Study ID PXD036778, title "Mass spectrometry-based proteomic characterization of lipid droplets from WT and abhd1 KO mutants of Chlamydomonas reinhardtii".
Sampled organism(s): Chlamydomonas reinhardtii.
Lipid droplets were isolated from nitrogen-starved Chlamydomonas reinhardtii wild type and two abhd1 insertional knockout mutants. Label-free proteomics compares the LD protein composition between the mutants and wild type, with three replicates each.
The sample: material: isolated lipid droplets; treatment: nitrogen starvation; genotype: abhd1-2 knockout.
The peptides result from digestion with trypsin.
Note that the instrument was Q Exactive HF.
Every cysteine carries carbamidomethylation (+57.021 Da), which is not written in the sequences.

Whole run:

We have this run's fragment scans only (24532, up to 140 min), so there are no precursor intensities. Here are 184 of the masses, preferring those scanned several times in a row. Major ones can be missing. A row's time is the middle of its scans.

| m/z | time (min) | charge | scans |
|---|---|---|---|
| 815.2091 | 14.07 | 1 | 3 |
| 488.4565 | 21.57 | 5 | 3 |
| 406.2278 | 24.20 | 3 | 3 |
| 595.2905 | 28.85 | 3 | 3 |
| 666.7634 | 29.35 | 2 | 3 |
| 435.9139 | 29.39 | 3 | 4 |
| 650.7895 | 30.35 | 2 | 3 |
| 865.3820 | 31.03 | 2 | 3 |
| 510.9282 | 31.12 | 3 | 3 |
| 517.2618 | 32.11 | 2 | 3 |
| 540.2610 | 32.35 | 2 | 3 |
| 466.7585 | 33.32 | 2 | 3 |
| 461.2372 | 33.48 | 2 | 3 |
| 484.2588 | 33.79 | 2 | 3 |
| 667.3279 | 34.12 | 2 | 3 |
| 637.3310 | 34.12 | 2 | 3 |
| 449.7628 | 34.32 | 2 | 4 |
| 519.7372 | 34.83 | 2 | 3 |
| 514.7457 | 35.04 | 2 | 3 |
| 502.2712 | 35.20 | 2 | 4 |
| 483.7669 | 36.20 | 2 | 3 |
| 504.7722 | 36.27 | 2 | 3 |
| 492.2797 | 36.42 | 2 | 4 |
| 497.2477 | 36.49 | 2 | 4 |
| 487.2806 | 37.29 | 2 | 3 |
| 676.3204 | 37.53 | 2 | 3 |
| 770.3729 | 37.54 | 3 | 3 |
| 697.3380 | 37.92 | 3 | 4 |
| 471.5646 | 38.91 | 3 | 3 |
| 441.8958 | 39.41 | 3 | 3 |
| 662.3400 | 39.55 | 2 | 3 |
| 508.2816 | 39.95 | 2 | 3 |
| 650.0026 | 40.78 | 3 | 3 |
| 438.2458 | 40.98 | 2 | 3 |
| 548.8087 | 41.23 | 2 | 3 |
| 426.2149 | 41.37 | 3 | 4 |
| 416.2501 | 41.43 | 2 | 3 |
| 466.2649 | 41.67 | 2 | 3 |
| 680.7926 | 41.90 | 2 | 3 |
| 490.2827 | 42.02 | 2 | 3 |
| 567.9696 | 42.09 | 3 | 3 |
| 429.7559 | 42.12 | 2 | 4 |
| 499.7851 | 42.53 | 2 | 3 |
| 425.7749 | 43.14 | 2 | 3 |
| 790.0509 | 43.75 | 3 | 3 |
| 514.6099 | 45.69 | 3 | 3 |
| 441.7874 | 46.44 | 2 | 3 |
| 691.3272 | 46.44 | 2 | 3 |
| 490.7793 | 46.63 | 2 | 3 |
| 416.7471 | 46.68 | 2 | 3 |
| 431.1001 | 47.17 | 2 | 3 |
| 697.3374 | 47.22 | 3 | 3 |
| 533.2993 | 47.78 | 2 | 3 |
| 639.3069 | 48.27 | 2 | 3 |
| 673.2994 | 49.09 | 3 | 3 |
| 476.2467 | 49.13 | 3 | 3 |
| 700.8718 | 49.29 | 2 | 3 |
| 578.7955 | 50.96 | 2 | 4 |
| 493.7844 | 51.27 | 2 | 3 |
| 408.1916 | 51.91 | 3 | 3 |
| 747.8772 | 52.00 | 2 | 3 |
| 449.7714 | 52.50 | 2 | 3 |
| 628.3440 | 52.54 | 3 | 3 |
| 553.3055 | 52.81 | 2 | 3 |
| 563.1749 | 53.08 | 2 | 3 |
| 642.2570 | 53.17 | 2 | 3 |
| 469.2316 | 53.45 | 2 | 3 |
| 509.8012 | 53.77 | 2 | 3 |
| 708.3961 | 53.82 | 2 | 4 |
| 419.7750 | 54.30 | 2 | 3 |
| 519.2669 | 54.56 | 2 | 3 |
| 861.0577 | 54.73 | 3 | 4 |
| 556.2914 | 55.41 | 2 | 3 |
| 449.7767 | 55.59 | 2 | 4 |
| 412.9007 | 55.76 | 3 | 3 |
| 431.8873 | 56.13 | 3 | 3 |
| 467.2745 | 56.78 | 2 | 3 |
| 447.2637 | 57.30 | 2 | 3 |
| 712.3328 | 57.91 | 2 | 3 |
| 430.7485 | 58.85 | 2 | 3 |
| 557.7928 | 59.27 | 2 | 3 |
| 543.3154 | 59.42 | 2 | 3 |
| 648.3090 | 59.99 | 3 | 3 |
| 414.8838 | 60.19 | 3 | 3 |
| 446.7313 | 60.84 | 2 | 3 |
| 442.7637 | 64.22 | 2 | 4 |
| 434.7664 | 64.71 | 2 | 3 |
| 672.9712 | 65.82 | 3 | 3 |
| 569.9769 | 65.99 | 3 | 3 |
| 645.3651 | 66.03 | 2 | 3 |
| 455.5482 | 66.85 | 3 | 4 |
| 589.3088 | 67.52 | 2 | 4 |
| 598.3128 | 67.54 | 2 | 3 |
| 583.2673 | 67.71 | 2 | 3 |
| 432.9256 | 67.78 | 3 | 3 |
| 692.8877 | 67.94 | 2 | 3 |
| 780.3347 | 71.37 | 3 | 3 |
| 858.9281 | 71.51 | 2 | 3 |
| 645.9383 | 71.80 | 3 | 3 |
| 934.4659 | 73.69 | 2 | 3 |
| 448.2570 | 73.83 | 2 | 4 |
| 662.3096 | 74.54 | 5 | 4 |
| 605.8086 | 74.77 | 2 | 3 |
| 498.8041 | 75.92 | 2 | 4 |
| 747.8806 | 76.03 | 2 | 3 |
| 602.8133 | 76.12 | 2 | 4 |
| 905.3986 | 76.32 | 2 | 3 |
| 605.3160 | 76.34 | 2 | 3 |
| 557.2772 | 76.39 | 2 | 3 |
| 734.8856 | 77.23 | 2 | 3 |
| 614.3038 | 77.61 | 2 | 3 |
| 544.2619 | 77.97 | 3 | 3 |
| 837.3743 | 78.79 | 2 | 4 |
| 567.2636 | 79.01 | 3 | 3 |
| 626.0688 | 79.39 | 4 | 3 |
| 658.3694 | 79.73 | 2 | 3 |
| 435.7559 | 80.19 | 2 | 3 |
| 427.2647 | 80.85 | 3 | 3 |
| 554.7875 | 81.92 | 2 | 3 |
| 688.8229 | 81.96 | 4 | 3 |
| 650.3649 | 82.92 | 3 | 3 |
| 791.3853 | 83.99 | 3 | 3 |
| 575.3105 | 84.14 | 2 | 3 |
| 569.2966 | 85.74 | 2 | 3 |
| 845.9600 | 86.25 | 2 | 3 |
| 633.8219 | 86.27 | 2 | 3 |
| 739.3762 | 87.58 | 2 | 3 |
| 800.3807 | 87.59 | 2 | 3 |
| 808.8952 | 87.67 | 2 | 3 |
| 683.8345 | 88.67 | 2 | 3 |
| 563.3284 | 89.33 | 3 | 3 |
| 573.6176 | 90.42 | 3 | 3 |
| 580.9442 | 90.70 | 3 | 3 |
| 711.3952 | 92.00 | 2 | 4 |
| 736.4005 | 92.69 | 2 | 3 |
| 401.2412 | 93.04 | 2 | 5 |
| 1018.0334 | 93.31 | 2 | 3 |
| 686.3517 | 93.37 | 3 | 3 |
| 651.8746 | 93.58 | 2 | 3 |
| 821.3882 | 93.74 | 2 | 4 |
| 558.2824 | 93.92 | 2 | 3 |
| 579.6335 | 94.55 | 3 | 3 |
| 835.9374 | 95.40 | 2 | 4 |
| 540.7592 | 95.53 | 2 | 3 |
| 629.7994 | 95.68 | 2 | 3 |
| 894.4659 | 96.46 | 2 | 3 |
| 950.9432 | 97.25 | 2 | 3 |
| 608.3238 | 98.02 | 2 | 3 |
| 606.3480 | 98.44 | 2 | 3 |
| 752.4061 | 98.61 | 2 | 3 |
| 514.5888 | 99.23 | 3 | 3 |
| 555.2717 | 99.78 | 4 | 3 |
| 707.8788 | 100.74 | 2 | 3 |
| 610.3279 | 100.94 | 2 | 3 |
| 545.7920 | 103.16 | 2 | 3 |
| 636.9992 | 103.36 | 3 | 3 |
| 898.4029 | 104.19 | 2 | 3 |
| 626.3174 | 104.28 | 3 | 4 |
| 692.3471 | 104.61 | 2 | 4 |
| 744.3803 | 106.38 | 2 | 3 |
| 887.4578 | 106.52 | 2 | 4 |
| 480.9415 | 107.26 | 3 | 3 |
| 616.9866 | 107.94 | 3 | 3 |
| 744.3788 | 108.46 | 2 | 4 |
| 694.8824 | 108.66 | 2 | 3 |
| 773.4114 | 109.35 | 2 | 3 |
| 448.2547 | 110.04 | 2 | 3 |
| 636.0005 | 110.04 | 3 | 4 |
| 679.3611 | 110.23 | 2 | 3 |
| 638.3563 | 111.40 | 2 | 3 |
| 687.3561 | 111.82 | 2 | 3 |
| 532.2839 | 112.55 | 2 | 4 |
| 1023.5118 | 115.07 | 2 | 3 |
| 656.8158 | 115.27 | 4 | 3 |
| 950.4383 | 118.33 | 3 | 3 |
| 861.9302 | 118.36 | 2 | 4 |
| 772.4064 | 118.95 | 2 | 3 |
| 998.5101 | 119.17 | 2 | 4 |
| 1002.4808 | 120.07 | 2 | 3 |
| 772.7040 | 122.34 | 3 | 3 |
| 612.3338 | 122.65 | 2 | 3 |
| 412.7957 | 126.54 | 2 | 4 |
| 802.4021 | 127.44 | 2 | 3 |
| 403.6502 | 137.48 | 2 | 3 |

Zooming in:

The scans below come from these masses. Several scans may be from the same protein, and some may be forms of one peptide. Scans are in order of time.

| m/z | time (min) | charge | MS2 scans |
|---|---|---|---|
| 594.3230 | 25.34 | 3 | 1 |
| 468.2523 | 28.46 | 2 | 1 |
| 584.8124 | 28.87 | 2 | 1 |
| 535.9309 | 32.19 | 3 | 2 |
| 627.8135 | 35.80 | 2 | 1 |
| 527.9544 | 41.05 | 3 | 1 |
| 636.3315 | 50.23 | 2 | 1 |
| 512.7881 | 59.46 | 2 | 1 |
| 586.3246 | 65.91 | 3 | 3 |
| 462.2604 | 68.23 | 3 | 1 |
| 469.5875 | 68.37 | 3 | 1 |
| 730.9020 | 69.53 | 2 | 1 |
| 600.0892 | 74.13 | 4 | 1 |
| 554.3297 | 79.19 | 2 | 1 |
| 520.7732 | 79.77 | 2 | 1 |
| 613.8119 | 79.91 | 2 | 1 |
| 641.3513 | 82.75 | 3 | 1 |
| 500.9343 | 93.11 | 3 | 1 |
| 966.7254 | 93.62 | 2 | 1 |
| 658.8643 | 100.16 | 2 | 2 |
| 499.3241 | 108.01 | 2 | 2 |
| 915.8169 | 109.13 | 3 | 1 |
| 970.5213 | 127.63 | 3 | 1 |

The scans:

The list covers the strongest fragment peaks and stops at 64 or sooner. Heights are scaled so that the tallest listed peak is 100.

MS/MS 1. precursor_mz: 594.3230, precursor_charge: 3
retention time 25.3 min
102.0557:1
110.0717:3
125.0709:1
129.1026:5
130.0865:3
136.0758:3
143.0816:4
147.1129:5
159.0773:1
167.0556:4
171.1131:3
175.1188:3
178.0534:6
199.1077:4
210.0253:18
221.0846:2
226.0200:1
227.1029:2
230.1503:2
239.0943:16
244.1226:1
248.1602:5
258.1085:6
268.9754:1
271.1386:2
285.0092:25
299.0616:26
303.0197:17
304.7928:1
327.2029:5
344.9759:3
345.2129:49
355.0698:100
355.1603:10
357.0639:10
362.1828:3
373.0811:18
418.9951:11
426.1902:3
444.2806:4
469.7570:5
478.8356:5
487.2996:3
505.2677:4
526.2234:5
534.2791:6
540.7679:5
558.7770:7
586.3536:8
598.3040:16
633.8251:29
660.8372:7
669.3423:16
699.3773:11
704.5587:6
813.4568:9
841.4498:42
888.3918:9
Peak identities: 147.1129: y1 +K, 248.1602: y2 +T, 345.2129: y3 +P, 444.2806: y4 +V, 586.3536: y6 +AA, 143.0816: b2 +AA, 258.1085: b3 +D, 841.4498: b8, 469.7570: b9++ +P, 534.2791: b10++ +E, 598.3040: b11++ +Q, 633.8251: b12++ +A, 669.3423: b13++ +A, 129.1026: y1-H2O, 130.0865: y1-NH3, 230.1503: y2-H2O, 327.2029: y3-H2O, 125.0709: b2-H2O, 660.8372: b13-NH3++, 813.4568: a8, 271.1386: QAA internal, 355.1603: PEQ internal, 102.0557: imm. E
Peptide candidates:
  AADAKRVEPEQAAVPTK (high)

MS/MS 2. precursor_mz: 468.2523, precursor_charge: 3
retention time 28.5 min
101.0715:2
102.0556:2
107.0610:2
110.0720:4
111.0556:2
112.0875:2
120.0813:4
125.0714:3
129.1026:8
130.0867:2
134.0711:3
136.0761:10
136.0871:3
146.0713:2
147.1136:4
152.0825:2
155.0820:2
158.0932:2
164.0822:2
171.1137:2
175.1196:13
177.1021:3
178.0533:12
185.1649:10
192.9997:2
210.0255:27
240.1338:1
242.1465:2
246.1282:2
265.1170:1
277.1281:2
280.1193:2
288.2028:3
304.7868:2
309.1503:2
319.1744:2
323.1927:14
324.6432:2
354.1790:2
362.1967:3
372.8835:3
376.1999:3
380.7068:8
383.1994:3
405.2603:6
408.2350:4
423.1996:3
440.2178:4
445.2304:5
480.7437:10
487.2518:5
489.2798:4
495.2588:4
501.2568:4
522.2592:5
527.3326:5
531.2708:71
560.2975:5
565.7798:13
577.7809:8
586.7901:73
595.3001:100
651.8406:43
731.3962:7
Peak identities: 175.1196: y1 +R, 319.1744: y3 +GS, 489.2798: y5 +GL, 323.1927: y6++ +R, 380.7068: y7++ +D, 445.2304: y8++ +E, 480.7437: y9++ +A, 531.2708: y10++ +T, 595.3001: y11++ +Q, 651.8406: y12++ +L, 158.0932: y1-NH3, 522.2592: y10-H2O++, 586.7901: y11-NH3++, 185.1649: a2, 171.1137: GL internal, 101.0715: imm. Q, 102.0556: imm. E, 112.0875: imm. R-NH3
Peptide candidates:
  VLQTAEDRGLGSR at M+1 (high)

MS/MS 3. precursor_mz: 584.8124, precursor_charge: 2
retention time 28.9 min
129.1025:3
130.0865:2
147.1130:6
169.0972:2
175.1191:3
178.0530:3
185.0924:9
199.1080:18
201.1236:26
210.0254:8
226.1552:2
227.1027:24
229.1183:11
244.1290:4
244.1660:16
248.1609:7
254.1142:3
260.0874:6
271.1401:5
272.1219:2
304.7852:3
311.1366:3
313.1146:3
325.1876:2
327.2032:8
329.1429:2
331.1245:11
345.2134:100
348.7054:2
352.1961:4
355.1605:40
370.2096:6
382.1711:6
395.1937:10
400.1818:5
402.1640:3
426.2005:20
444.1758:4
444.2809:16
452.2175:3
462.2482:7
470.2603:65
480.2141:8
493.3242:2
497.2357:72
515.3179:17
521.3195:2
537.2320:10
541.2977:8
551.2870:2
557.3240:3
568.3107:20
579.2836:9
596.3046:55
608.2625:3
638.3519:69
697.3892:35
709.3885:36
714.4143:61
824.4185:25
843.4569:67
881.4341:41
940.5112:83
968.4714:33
Against scan 1, this peptide measures about 612.34 Da lighter. Recurring here: scan 1's y1, y2, y3 and y4. Moved by the same mass: that scan's b8 to 229.1183 (b2 here).
Peak identities: 147.1130: y1 +K, 248.1609: y2 +T, 345.2134: y3 +P, 444.2809: y4 +V, 515.3179: y5 +A, 714.4143: y7 +QA, 843.4569: y8 +E, 940.5112: y9 +P, 229.1183: b2 +VE, 824.4185: b8, 129.1025: y1-H2O, 130.0865: y1-NH3, 327.2032: y3-H2O, 697.3892: y7-NH3, 348.7054: y7-H2O++, 462.2482: y9-NH3++, 201.1236: a2, 199.1080: PT internal, 227.1027: EP internal, 271.1401: QAA internal, 311.1366: EQA-H2O internal, 329.1429: EQA internal, 355.1605: PEQ internal, 370.2096: QAAV internal, 400.1818: EQAA internal, 426.2005: PEQA internal, 497.2357: PEQAA internal, 596.3046: PEQAAV internal
Peptide candidates:
  VEPEQAAVPTK (high)

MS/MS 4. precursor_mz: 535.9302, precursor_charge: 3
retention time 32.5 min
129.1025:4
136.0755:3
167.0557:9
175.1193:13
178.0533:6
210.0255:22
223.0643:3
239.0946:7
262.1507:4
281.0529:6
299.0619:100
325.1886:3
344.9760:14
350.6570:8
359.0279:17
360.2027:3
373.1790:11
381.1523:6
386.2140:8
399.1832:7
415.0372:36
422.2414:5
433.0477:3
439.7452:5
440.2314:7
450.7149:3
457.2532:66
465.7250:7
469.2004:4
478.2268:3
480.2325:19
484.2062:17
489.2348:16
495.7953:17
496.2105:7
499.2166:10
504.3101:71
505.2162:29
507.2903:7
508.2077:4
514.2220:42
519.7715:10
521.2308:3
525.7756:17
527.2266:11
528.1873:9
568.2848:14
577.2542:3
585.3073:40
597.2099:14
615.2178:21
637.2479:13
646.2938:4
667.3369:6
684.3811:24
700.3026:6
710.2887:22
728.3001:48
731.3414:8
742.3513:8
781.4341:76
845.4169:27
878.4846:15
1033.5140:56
Peak identities: 360.2027: y3 +NRA, 457.2532: y4 +P, 585.3073: y5 +Q, 684.3811: y6 +V, 781.4341: y7 +P, 878.4846: y8 +P, 439.7452: y8++, 381.1523: b3 +NEH, 528.1873: b4 +M(ox), 615.2178: b5 +S, 728.3001: b6 +L, 440.2314: y4-NH3, 568.2848: y5-NH3, 597.2099: b5-H2O, 710.2887: b6-H2O, 325.1886: PVQ internal, 422.2414: PPVQ internal
Peptide candidates:
  NEHM(ox)SLPPVQPNRA (high)

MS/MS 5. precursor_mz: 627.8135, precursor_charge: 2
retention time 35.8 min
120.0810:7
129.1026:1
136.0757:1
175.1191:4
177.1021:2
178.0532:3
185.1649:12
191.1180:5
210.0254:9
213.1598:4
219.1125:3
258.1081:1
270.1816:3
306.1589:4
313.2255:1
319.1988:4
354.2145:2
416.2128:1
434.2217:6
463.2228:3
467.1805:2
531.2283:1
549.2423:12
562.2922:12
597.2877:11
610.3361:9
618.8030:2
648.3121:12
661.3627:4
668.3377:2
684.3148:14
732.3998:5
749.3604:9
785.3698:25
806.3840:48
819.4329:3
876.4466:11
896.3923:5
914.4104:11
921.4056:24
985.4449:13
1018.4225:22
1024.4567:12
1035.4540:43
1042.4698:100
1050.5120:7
Peak identities: 319.1988: y3 +TAK, 434.2217: y4 +D, 597.2877: y5 +Y, 684.3148: y6 +S, 785.3698: y7 +T, 914.4104: y8 +E, 985.4449: y9 +A, 1042.4698: y10 +G, 213.1598: b2 +VL, 270.1816: b3 +G, 129.1026: y1-H2O, 416.2128: y4-H2O, 896.3923: y8-H2O, 1024.4567: y10-H2O, 185.1649: a2, 618.8030: prec-H2O++, 258.1081: GAE internal, 467.1805: TSYD internal, 136.0757: imm. Y
Peptide candidates:
  VLGAETSYDTAK (high)

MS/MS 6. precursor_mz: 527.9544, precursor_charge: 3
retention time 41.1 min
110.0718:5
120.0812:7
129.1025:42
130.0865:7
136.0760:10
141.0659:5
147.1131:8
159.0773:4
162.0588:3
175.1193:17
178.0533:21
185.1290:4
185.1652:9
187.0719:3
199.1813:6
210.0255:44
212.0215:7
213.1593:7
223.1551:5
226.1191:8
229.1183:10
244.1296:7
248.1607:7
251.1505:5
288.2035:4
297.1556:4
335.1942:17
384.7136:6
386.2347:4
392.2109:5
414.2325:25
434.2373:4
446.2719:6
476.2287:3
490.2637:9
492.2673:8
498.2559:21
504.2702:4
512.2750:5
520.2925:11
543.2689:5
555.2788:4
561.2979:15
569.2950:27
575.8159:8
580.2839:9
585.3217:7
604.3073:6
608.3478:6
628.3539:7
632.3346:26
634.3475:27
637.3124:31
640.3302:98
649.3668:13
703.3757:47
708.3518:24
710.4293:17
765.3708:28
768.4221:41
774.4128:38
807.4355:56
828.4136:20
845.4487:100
Peak identities: 147.1131: y1 +K, 248.1607: y2 +T, 335.1942: y3 +S, 498.2559: y4 +Y, 569.2950: y5 +A, 640.3302: y6 +A, 768.4221: y7 +K, 384.7136: y7++, 520.2925: y10++ +ASL, 634.3475: y12++ +VE, 187.0719: b2 +AD, 414.2325: b4 +KV, 543.2689: b5 +E, 129.1025: y1-H2O, 130.0865: y1-NH3, 575.8159: y11-H2O++, 297.1556: b3-H2O, 159.0773: a2, 434.2373: KAAY internal, 136.0760: imm. Y
Peptide candidates:
  ADKVEASLKAAYSTK (high)

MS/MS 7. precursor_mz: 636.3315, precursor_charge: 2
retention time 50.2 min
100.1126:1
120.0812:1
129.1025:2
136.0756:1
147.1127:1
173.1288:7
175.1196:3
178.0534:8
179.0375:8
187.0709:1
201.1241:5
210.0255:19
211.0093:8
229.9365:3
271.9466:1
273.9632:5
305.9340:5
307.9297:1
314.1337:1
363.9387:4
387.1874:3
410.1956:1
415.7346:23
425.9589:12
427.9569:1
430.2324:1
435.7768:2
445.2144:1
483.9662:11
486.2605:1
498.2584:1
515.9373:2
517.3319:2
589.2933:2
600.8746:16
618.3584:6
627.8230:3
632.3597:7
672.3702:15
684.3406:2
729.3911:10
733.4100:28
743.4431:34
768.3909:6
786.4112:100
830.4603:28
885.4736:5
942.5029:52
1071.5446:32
Peak identities: 175.1196: y1 +R, 672.3702: y6, 729.3911: y7 +G, 786.4112: y8 +G, 885.4736: y9 +V, 942.5029: y10 +G, 1071.5446: y11 +E, 201.1241: b2 +SL, 387.1874: b4 +EG, 486.2605: b5 +V, 173.1288: a2, 627.8230: prec-NH3++, 187.0709: EG internal, 498.2584: PGTIE internal
Peptide candidates:
  SLEGVGGPGTIER (high)

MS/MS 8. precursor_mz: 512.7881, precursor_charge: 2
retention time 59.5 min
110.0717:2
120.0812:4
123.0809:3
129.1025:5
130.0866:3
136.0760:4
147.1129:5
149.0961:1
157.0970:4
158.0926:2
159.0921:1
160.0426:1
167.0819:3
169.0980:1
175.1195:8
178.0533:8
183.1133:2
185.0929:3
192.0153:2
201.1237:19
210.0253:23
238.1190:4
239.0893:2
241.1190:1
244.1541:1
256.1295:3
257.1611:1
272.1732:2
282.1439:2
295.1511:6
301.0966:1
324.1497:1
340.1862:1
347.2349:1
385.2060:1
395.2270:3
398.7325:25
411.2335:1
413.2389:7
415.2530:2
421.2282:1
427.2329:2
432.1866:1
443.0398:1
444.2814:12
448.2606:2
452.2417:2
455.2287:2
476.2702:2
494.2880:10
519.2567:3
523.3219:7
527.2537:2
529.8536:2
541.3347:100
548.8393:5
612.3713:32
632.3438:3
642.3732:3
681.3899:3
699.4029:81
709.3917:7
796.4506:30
Peak identities: 147.1129: y1 +K, 444.2814: y4 +PSL, 541.3347: y5 +P, 612.3713: y6 +A, 699.4029: y7 +S, 796.4506: y8 +P, 398.7325: y8++, 129.1025: y1-H2O, 130.0866: y1-NH3, 523.3219: y5-H2O, 681.3899: y7-H2O, 201.1237: a2, 157.0970: PS-CO internal, 167.0819: PS-H2O internal, 169.0980: AP internal, 185.0929: PS internal, 238.1190: PSA-H2O internal, 256.1295: PSA internal, 282.1439: PPS internal, 395.2270: PPSL internal
Peptide candidates:
  DLPSAPPSLK (high)

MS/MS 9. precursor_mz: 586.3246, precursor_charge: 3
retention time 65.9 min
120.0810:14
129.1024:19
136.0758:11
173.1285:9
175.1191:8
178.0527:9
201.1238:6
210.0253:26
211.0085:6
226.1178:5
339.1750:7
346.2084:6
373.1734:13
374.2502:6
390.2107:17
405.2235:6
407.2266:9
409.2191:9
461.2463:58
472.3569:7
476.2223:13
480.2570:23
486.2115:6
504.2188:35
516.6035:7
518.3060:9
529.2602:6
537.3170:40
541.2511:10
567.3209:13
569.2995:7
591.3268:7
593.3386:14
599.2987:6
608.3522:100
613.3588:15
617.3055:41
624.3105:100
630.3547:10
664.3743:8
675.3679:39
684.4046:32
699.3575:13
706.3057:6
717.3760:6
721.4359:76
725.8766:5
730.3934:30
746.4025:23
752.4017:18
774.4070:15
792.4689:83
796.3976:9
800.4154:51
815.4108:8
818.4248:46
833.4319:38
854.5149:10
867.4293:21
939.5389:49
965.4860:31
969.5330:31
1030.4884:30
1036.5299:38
Peak identities: 374.2502: y3 +ARK, 537.3170: y4 +Y, 608.3522: y5 +A, 721.4359: y6 +L, 792.4689: y7 +A, 939.5389: y8 +F, 717.3760: b7, 818.4248: b8 +T, 965.4860: b9 +F, 1036.5299: b10 +A, 129.1024: y1-H2O, 591.3268: y5-NH3, 599.2987: b6-NH3, 800.4154: b8-H2O, 120.0810: imm. F, 136.0758: imm. Y
Peptide candidates:
  KLATSDTTFALAYARK (fairly high)

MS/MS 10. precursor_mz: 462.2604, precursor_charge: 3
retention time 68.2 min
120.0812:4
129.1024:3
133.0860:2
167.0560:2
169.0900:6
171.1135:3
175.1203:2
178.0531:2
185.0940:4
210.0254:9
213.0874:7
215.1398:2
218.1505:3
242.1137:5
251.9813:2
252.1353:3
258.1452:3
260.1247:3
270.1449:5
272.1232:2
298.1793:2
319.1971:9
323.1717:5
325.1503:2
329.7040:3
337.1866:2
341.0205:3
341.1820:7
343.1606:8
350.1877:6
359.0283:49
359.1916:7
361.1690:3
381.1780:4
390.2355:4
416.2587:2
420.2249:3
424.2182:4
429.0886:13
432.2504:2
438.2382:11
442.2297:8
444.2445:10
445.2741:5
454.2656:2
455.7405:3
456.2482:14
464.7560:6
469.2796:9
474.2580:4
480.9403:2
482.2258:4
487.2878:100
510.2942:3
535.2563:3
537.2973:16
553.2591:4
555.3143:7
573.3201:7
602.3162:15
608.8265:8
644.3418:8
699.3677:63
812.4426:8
Peak identities: 218.1505: y2 +AK, 319.1971: y3 +T, 390.2355: y4 +A, 487.2878: y5 +P, 602.3162: y6 +D, 699.3677: y7 +P, 350.1877: y7++, 812.4426: y8 +L, 215.1398: b2 +LT, 474.2580: b5 +TSA, 573.3201: b6 +V, 129.1024: y1-H2O, 469.2796: y5-H2O, 341.1820: y7-H2O++, 298.1793: b3-H2O, 456.2482: b5-H2O, 555.3143: b6-H2O, 171.1135: AV internal, 185.0940: PD-CO internal, 213.0874: PD internal, 242.1137: TSA-H2O internal, 252.1353: PAT-H2O internal, 258.1452: SAV internal, 260.1247: TSA internal, 270.1449: PAT internal, 359.1916: TSAV internal, 381.1780: PDPA internal, 482.2258: PDPAT internal, 553.2591: PDPATA internal
Peptide candidates:
  LTTSAVLPDPATAK (high)

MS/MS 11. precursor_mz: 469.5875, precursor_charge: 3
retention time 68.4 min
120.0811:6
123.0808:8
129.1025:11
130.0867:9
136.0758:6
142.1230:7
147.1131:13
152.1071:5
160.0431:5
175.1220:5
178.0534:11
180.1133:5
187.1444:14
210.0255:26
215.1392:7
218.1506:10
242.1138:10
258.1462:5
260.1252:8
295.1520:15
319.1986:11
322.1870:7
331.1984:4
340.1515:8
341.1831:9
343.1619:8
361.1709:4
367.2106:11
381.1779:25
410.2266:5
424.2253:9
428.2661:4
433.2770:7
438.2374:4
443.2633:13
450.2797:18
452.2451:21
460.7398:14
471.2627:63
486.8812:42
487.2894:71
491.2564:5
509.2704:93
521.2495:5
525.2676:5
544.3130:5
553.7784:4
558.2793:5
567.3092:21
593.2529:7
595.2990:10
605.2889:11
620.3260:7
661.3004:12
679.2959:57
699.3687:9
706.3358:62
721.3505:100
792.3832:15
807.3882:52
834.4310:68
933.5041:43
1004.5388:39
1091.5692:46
Compared with scan 10, this peptide measures about 21.98 Da heavier. The peaks in common include scan 10's b2, y2, y3 and y5. Shifted by that mass: scan 10's y7 to 721.3505, y8 to 834.4310.
Peak identities: 147.1131: y1 +K, 218.1506: y2 +A, 319.1986: y3 +T, 487.2894: y5 +PA, 721.3505: y7 +PD(na), 834.4310: y8 +L, 933.5041: y9 +V, 1004.5388: y10 +A, 1091.5692: y11 +S, 215.1392: b2 +LT, 129.1025: y1-H2O, 130.0867: y1-NH3, 187.1444: a2, 242.1138: TSA-H2O internal, 258.1462: SAV internal, 260.1252: TSA internal, 341.1831: PATA internal, 361.1709: TTSA internal
Peptide candidates:
  LTTSAVLPDPATAK, carrying a sodium ion in place of a proton (+21.982 Da) at an undetermined site (fairly high)

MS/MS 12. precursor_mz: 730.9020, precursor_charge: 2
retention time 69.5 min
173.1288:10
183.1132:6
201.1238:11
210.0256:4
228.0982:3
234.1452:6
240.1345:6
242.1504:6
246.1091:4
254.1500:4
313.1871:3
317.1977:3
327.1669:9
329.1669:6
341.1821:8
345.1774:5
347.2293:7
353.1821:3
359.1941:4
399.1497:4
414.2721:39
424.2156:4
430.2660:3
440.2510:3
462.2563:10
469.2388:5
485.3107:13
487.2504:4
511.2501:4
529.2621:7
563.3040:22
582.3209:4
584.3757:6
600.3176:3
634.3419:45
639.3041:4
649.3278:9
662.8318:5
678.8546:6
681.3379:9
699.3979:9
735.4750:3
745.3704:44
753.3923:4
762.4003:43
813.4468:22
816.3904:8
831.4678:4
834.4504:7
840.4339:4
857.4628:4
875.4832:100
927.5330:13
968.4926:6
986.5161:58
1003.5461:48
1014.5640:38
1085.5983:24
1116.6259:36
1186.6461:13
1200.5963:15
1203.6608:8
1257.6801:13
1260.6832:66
Peak identities: 234.1452: y2 +SK, 347.2293: y3 +L, 462.2563: y4 +D, 563.3040: y5 +T, 634.3419: y6 +A, 762.4003: y7 +Q, 875.4832: y8 +L, 1003.5461: y9 +Q, 1116.6259: y10 +L, 1203.6608: y11 +S, 1260.6832: y12 +G, 201.1238: b2 +VT, 345.1774: b4 +GS, 699.3979: b7 +LQL, 745.3704: y7-NH3, 986.5161: y9-NH3, 183.1132: b2-H2O, 240.1345: b3-H2O, 327.1669: b4-H2O, 440.2510: b5-H2O, 173.1288: a2, 228.0982: TGS-H2O internal, 242.1504: LQ internal, 246.1091: TGS internal, 313.1871: LQA internal, 359.1941: TGSL internal
Peptide candidates:
  VTGSLQLQATDLSK (high)

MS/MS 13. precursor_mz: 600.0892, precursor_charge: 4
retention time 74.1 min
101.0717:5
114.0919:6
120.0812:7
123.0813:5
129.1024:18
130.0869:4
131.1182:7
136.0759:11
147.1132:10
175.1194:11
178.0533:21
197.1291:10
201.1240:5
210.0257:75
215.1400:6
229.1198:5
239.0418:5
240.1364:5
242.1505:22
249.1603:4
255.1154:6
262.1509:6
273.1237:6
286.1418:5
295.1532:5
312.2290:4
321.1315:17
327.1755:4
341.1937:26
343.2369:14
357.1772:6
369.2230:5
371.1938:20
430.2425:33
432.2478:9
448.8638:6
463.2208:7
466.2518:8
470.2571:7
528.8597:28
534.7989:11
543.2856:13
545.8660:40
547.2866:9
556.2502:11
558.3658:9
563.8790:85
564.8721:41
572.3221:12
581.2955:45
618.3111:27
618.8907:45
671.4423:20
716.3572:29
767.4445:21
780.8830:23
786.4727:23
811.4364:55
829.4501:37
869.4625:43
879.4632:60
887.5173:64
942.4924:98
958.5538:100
Peak identities: 147.1132: y1 +K, 343.2369: y3 +PV, 558.3658: y5 +SK, 671.4423: y6 +L, 786.4727: y7 +D, 887.5173: y8 +T, 958.5538: y9 +A, 242.1505: b2 +LQ, 129.1024: y1-H2O, 130.0869: y1-NH3, 534.7989: y10-H2O++, 470.2571: b10-H2O++, 101.0717: imm. Q
Peptide candidates:
  LQGGEKVTGSLQLQATDLSKPVK (fairly high)

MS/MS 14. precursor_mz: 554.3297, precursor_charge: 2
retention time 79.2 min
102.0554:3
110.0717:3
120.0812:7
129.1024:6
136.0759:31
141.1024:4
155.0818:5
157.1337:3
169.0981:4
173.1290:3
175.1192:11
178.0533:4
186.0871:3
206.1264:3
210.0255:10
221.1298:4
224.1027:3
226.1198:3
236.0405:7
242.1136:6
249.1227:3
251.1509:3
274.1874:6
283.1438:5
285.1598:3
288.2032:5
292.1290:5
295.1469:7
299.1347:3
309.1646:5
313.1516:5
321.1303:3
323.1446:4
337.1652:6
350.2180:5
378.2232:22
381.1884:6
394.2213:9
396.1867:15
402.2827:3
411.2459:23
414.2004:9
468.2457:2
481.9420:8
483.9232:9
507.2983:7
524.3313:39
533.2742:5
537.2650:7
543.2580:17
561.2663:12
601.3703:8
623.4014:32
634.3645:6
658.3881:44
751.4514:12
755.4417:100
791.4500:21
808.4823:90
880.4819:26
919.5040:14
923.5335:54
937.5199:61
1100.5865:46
Peak identities: 175.1192: y1 +R, 288.2032: y2 +I, 601.3703: y5 +AIE, 658.3881: y6 +G, 755.4417: y7 +P, 378.2232: y7++, 923.5335: y9 +PA, 507.2983: b6, 157.1337: a2, 226.1198: APG internal, 468.2457: PGAIE internal, 102.0554: imm. E
Peptide candidates:
  ALPAPGAIEIR (high)

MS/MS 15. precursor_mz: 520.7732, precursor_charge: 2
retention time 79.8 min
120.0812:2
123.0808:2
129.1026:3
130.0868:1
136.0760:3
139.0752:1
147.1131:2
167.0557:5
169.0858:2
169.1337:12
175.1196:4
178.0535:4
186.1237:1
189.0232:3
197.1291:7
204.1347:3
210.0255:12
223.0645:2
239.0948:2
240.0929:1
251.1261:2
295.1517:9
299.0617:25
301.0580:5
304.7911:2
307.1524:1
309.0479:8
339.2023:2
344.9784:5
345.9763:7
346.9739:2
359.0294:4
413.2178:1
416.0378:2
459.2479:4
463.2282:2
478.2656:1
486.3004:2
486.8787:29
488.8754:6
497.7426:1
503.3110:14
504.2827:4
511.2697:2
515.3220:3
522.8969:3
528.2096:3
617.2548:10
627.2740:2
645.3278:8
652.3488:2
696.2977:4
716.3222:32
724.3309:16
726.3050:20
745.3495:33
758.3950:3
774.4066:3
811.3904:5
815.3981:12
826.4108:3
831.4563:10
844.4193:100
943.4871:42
Peak identities: 147.1131: y1 +K, 204.1347: y2 +G, 745.3495: y7, 844.4193: y8 +V, 943.4871: y9 +V, 197.1291: b2 +PV, 724.3309: b7, 129.1026: y1-H2O, 130.0868: y1-NH3, 186.1237: y2-H2O, 826.4108: y8-H2O, 169.1337: a2, 120.0812: imm. F
Peptide candidates:
  PVVSFGDIGK and a sodium ion in place of a proton (+21.982 Da), position not fixed by the fragments (fairly high)

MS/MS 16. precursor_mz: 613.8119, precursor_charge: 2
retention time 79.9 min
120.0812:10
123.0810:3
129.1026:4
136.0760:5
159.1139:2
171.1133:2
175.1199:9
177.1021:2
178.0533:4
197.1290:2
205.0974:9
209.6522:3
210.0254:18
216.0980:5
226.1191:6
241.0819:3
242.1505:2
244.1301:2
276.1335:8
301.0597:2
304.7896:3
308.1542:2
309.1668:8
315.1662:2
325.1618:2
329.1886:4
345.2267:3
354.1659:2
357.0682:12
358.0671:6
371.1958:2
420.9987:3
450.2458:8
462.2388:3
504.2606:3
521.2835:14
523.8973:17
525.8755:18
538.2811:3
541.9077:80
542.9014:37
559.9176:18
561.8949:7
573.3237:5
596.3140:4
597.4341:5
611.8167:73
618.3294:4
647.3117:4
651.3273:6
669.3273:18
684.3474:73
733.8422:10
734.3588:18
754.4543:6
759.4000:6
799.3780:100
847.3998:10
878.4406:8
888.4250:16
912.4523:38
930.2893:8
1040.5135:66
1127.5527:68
Peak identities: 175.1199: y1 +R, 450.2458: y4 +GFA, 521.2835: y5 +A, 684.3474: y6 +Y, 799.3780: y7 +D, 912.4523: y8 +L, 1040.5135: y10 +GA, 1127.5527: y11 +S, 244.1301: b3 +VSG, 315.1662: b4 +A, 504.2606: y5-NH3, 226.1191: b3-H2O, 159.1139: a2, 177.1021: GF-CO internal, 205.0974: GF internal, 216.0980: SGA internal, 242.1505: GAL internal, 276.1335: AGF internal, 120.0812: imm. F, 136.0760: imm. Y
Peptide candidates:
  VSGALDYAGFAR (high)

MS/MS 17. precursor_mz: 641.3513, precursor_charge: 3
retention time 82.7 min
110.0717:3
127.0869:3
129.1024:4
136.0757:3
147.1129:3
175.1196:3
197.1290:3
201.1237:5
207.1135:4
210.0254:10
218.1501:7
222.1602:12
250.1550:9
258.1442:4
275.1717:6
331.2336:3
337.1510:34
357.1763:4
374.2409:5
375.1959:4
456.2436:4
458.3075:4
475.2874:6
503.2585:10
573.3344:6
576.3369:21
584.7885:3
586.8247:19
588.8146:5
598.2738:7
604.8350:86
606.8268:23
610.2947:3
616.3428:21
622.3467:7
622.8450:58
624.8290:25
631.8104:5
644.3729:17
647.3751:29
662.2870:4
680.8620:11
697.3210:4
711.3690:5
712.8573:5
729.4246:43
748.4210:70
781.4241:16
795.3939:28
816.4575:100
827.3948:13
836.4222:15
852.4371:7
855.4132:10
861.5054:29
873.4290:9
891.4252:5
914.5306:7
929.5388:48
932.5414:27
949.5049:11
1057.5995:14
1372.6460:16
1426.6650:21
Peak identities: 147.1129: y1 +K, 275.1717: y2 +Q, 374.2409: y3 +V, 475.2874: y4 +T, 576.3369: y5 +T, 647.3751: y6 +A, 748.4210: y7 +T, 861.5054: y8 +L, 932.5414: y9 +A, 201.1237: b2 +LS, 129.1024: y1-H2O, 258.1442: y2-NH3, 914.5306: y9-H2O, 456.2436: b5-H2O, 873.4290: b10-H2O
Peptide candidates:
  LSVSSTTASGVALTATTVQK (high)

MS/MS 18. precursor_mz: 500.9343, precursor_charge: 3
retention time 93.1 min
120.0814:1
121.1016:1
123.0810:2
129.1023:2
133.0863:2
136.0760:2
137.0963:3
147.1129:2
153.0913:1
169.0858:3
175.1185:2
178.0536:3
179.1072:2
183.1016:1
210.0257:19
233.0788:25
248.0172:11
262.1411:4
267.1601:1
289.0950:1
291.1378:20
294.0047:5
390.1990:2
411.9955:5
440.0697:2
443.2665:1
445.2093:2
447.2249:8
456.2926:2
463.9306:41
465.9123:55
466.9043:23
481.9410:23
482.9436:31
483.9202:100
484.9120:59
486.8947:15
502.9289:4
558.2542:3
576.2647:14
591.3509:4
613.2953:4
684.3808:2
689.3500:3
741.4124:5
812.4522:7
Peak identities: 147.1129: y1 +K, 262.1411: y2 +D, 390.1990: y4 +GA, 447.2249: y5 +G, 576.2647: y6 +E, 689.3500: y7 +I, 445.2093: y9++ +EA, 741.4124: b7, 812.4522: b8 +A, 129.1023: y1-H2O, 558.2542: y6-H2O
Peptide candidates:
  KVGDVLEAIEGGADK (fairly high)

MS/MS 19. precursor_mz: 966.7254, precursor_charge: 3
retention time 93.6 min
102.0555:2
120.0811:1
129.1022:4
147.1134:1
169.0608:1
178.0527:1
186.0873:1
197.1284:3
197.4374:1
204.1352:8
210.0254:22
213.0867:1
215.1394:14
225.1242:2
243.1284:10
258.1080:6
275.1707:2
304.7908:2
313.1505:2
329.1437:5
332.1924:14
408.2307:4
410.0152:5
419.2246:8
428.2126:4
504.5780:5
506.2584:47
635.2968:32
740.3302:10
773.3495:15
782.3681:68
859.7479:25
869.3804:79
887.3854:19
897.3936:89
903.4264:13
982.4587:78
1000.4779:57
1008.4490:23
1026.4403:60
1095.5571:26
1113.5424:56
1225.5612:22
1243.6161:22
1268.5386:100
Peak identities: no assignments
Peptide candidates: unknown

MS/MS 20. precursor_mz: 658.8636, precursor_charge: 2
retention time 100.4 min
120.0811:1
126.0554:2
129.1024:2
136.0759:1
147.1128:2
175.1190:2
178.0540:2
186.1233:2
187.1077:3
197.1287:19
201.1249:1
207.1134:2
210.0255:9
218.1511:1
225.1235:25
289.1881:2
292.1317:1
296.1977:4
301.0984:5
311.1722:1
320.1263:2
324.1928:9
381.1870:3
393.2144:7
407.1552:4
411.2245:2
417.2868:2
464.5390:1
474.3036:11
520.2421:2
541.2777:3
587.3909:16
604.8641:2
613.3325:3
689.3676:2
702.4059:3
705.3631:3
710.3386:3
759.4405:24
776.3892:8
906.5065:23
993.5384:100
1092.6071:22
Peak identities: 147.1128: y1 +K, 218.1511: y2 +A, 289.1881: y3 +A, 417.2868: y4 +K, 474.3036: y5 +G, 587.3909: y6 +I, 759.4405: y8 +GD, 906.5065: y9 +F, 993.5384: y10 +S, 1092.6071: y11 +V, 126.0554: b1 +(fo)-P, 225.1235: b2 +V, 324.1928: b3 +V, 411.2245: b4 +S, 129.1024: y1-H2O, 201.1249: y2-NH3, 207.1134: b2-H2O, 393.2144: b4-H2O, 197.1287: a2, 296.1977: a3, 186.1233: GK internal, 187.1077: VS internal, 292.1317: SFG internal, 320.1263: FGD internal, 407.1552: SFGD internal, 120.0811: imm. F
Peptide candidates:
  (fo)-PVVSFGDIGKAAK (fairly high)

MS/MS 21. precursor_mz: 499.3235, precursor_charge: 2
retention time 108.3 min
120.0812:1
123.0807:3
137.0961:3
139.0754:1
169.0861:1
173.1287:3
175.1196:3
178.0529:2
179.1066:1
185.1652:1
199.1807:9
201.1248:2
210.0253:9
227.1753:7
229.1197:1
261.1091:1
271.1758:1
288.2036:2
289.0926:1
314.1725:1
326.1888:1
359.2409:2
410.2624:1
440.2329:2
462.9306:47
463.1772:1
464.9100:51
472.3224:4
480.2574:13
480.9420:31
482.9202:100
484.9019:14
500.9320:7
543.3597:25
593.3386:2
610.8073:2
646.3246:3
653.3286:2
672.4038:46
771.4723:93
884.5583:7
Peak identities: 175.1196: y1 +R, 288.2036: y2 +L, 359.2409: y3 +A, 472.3224: y4 +L, 543.3597: y5 +A, 771.4723: y7 +EV, 884.5583: y8 +L, 227.1753: b2 +LL, 271.1758: y2-NH3, 199.1807: a2
Peptide candidates:
  LLEVALALR (fairly high)
  LLVEALALR (very low)

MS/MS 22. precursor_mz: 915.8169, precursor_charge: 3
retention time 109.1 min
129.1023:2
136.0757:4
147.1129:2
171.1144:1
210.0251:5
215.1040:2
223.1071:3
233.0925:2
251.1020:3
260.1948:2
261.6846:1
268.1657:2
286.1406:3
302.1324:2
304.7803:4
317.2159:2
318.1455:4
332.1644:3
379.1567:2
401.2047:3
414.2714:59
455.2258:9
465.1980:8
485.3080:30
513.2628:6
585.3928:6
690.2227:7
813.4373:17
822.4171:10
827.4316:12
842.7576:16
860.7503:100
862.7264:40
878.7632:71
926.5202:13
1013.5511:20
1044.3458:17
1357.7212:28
Peak identities: 147.1129: y1 +K, 260.1948: y2 +I, 317.2159: y3 +G, 414.2714: y4 +P, 485.3080: y5 +A, 813.4373: y8 +NDV, 926.5202: y9 +I, 1013.5511: y10 +S, 1357.7212: y14, 251.1020: b2 +YS, 465.1980: b4 +VD, 129.1023: y1-H2O, 233.0925: b2-H2O, 332.1644: b3-H2O, 822.4171: b16-H2O++, 223.1071: a2, 268.1657: VAP internal, 302.1324: SVD internal, 136.0757: imm. Y
Peptide candidates:
  YSVDVALSPDNKVTATASINDVAPGIK (fairly high)

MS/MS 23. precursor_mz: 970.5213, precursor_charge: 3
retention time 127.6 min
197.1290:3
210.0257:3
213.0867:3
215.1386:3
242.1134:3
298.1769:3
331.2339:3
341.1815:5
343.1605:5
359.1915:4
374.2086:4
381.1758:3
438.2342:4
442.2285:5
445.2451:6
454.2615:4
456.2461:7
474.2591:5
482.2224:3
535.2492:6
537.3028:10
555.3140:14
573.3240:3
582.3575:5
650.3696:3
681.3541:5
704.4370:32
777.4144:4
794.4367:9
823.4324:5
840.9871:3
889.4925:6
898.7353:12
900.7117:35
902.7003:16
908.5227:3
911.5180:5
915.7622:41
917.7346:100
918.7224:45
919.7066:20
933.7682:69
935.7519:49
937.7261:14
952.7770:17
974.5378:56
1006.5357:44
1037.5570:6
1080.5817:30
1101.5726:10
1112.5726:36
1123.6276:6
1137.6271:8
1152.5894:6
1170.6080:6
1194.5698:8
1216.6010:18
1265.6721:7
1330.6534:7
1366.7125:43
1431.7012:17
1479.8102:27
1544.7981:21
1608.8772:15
Compared with scan 10, the neutral mass is about 1524.78 Da heavier. Shared peaks include scan 10's b2, b5 and b6. Shifted by that mass, divided by the ion's charge: that scan's y7++ to 1112.5726 (y20++ here).
Peak identities: 331.2339: y3 +ALK, 704.4370: y6 +PYL, 1101.5726: y9 +YSM(ox), 1216.6010: y10 +D, 1006.5357: y18++, 1112.5726: y20++ +PD, 215.1386: b2 +LT, 474.2591: b5 +TSA, 573.3240: b6 +V, 1152.5894: y10-CH4SO, 1265.6721: y11-CH4SO, 1479.8102: y13-CH4SO, 974.5378: y18-CH4SO++, 1080.5817: y20-CH4SO++, 197.1290: b2-H2O, 298.1769: b3-H2O, 456.2461: b5-H2O, 555.3140: b6-H2O
Peptide candidates:
  LTTSAVLPDPATAKLTLDYSM(ox)PYLALK (fairly high)

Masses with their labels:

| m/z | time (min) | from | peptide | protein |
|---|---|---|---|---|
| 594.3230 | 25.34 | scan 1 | AADAKRVEPEQAAVPTK | Mitochondrial pyruvate carrier (A8I311) |
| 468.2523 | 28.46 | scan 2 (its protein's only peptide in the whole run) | VLQTAEDRGLGSR at M+1 | glycerol-3-phosphate dehydrogenase (A0A2K3D061) (rests on one peptide) |
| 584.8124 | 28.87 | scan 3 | VEPEQAAVPTK | Mitochondrial pyruvate carrier (A8I311) |
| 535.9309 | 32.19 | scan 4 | NEHM(ox)SLPPVQPNRA | Urea active transporter (A0A2K3CP57) |
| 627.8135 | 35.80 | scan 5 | VLGAETSYDTAK | Uncharacterized protein (A8I528) |
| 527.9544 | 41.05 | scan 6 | ADKVEASLKAAYSTK | Uncharacterized protein (A8I528) |
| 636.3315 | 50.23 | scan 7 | SLEGVGGPGTIER | Protein kinase domain-containing protein (A0A2K3D9X3) |
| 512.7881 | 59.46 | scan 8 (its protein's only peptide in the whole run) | DLPSAPPSLK | Uncharacterized protein (A8IVG9) (rests on one peptide) |
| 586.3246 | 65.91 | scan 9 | KLATSDTTFALAYARK | Uncharacterized protein (A8I528) |
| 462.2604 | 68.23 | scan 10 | LTTSAVLPDPATAK | Uncharacterized protein (A8I528) |
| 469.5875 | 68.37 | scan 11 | LTTSAVLPDPATAK + a sodium ion in place of a proton (+21.982 Da) (site open) | Uncharacterized protein (A8I528) |
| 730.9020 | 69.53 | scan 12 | VTGSLQLQATDLSK | Uncharacterized protein (A8I528) |
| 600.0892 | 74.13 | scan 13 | LQGGEKVTGSLQLQATDLSKPVK | Uncharacterized protein (A8I528) |
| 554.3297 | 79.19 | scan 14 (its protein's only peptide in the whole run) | ALPAPGAIEIR | Activator of Hsp90 ATPase AHSA1-like N-terminal domain-containing protein (A0A2K3DJ31) (rests on one peptide) |
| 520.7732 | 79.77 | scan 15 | PVVSFGDIGK with a sodium ion in place of a proton (+21.982 Da); the site is not settled | Uncharacterized protein (A8I528) |
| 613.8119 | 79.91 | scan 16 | VSGALDYAGFAR | Uncharacterized protein (A0A2K3CS97) |
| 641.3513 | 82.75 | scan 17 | LSVSSTTASGVALTATTVQK | Uncharacterized protein (A8I528) |
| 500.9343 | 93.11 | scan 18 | KVGDVLEAIEGGADK | Uncharacterized protein (A8HRZ4) |
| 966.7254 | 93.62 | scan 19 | unlabelled | - |
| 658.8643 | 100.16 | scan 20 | (fo)-PVVSFGDIGKAAK | Uncharacterized protein (A8I528) |
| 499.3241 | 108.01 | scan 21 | LLEVALALR | Protein kinase domain-containing protein (A0A2K3D9X3) |
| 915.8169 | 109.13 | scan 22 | YSVDVALSPDNKVTATASINDVAPGIK | Uncharacterized protein (A8I528) |
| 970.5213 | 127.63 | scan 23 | LTTSAVLPDPATAKLTLDYSM(ox)PYLALK | Uncharacterized protein (A8I528) |

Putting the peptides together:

- Scans 1 and 3: 2 peptides of Mitochondrial pyruvate carrier (CHLRE_02g113100v5, A8I311). These scans cover residues 100-116 of its 116 residues.
- Scans 5, 6, 9, 10, 11, 12, 13, 15, 17, 20, 22 and 23: 11 peptides of Uncharacterized protein (CHLRE_05g241950v5, A8I528). These scans cover residues 2-14, 32-66, 68-121, 144-155, 206-221 and 246-268 of its 276 residues.
- Scans 7 and 21: 2 peptides of Protein kinase domain-containing protein (CHLRE_10g431950v5, A0A2K3D9X3). These scans cover residues 472-484 and 1133-1141 of its 1399 residues.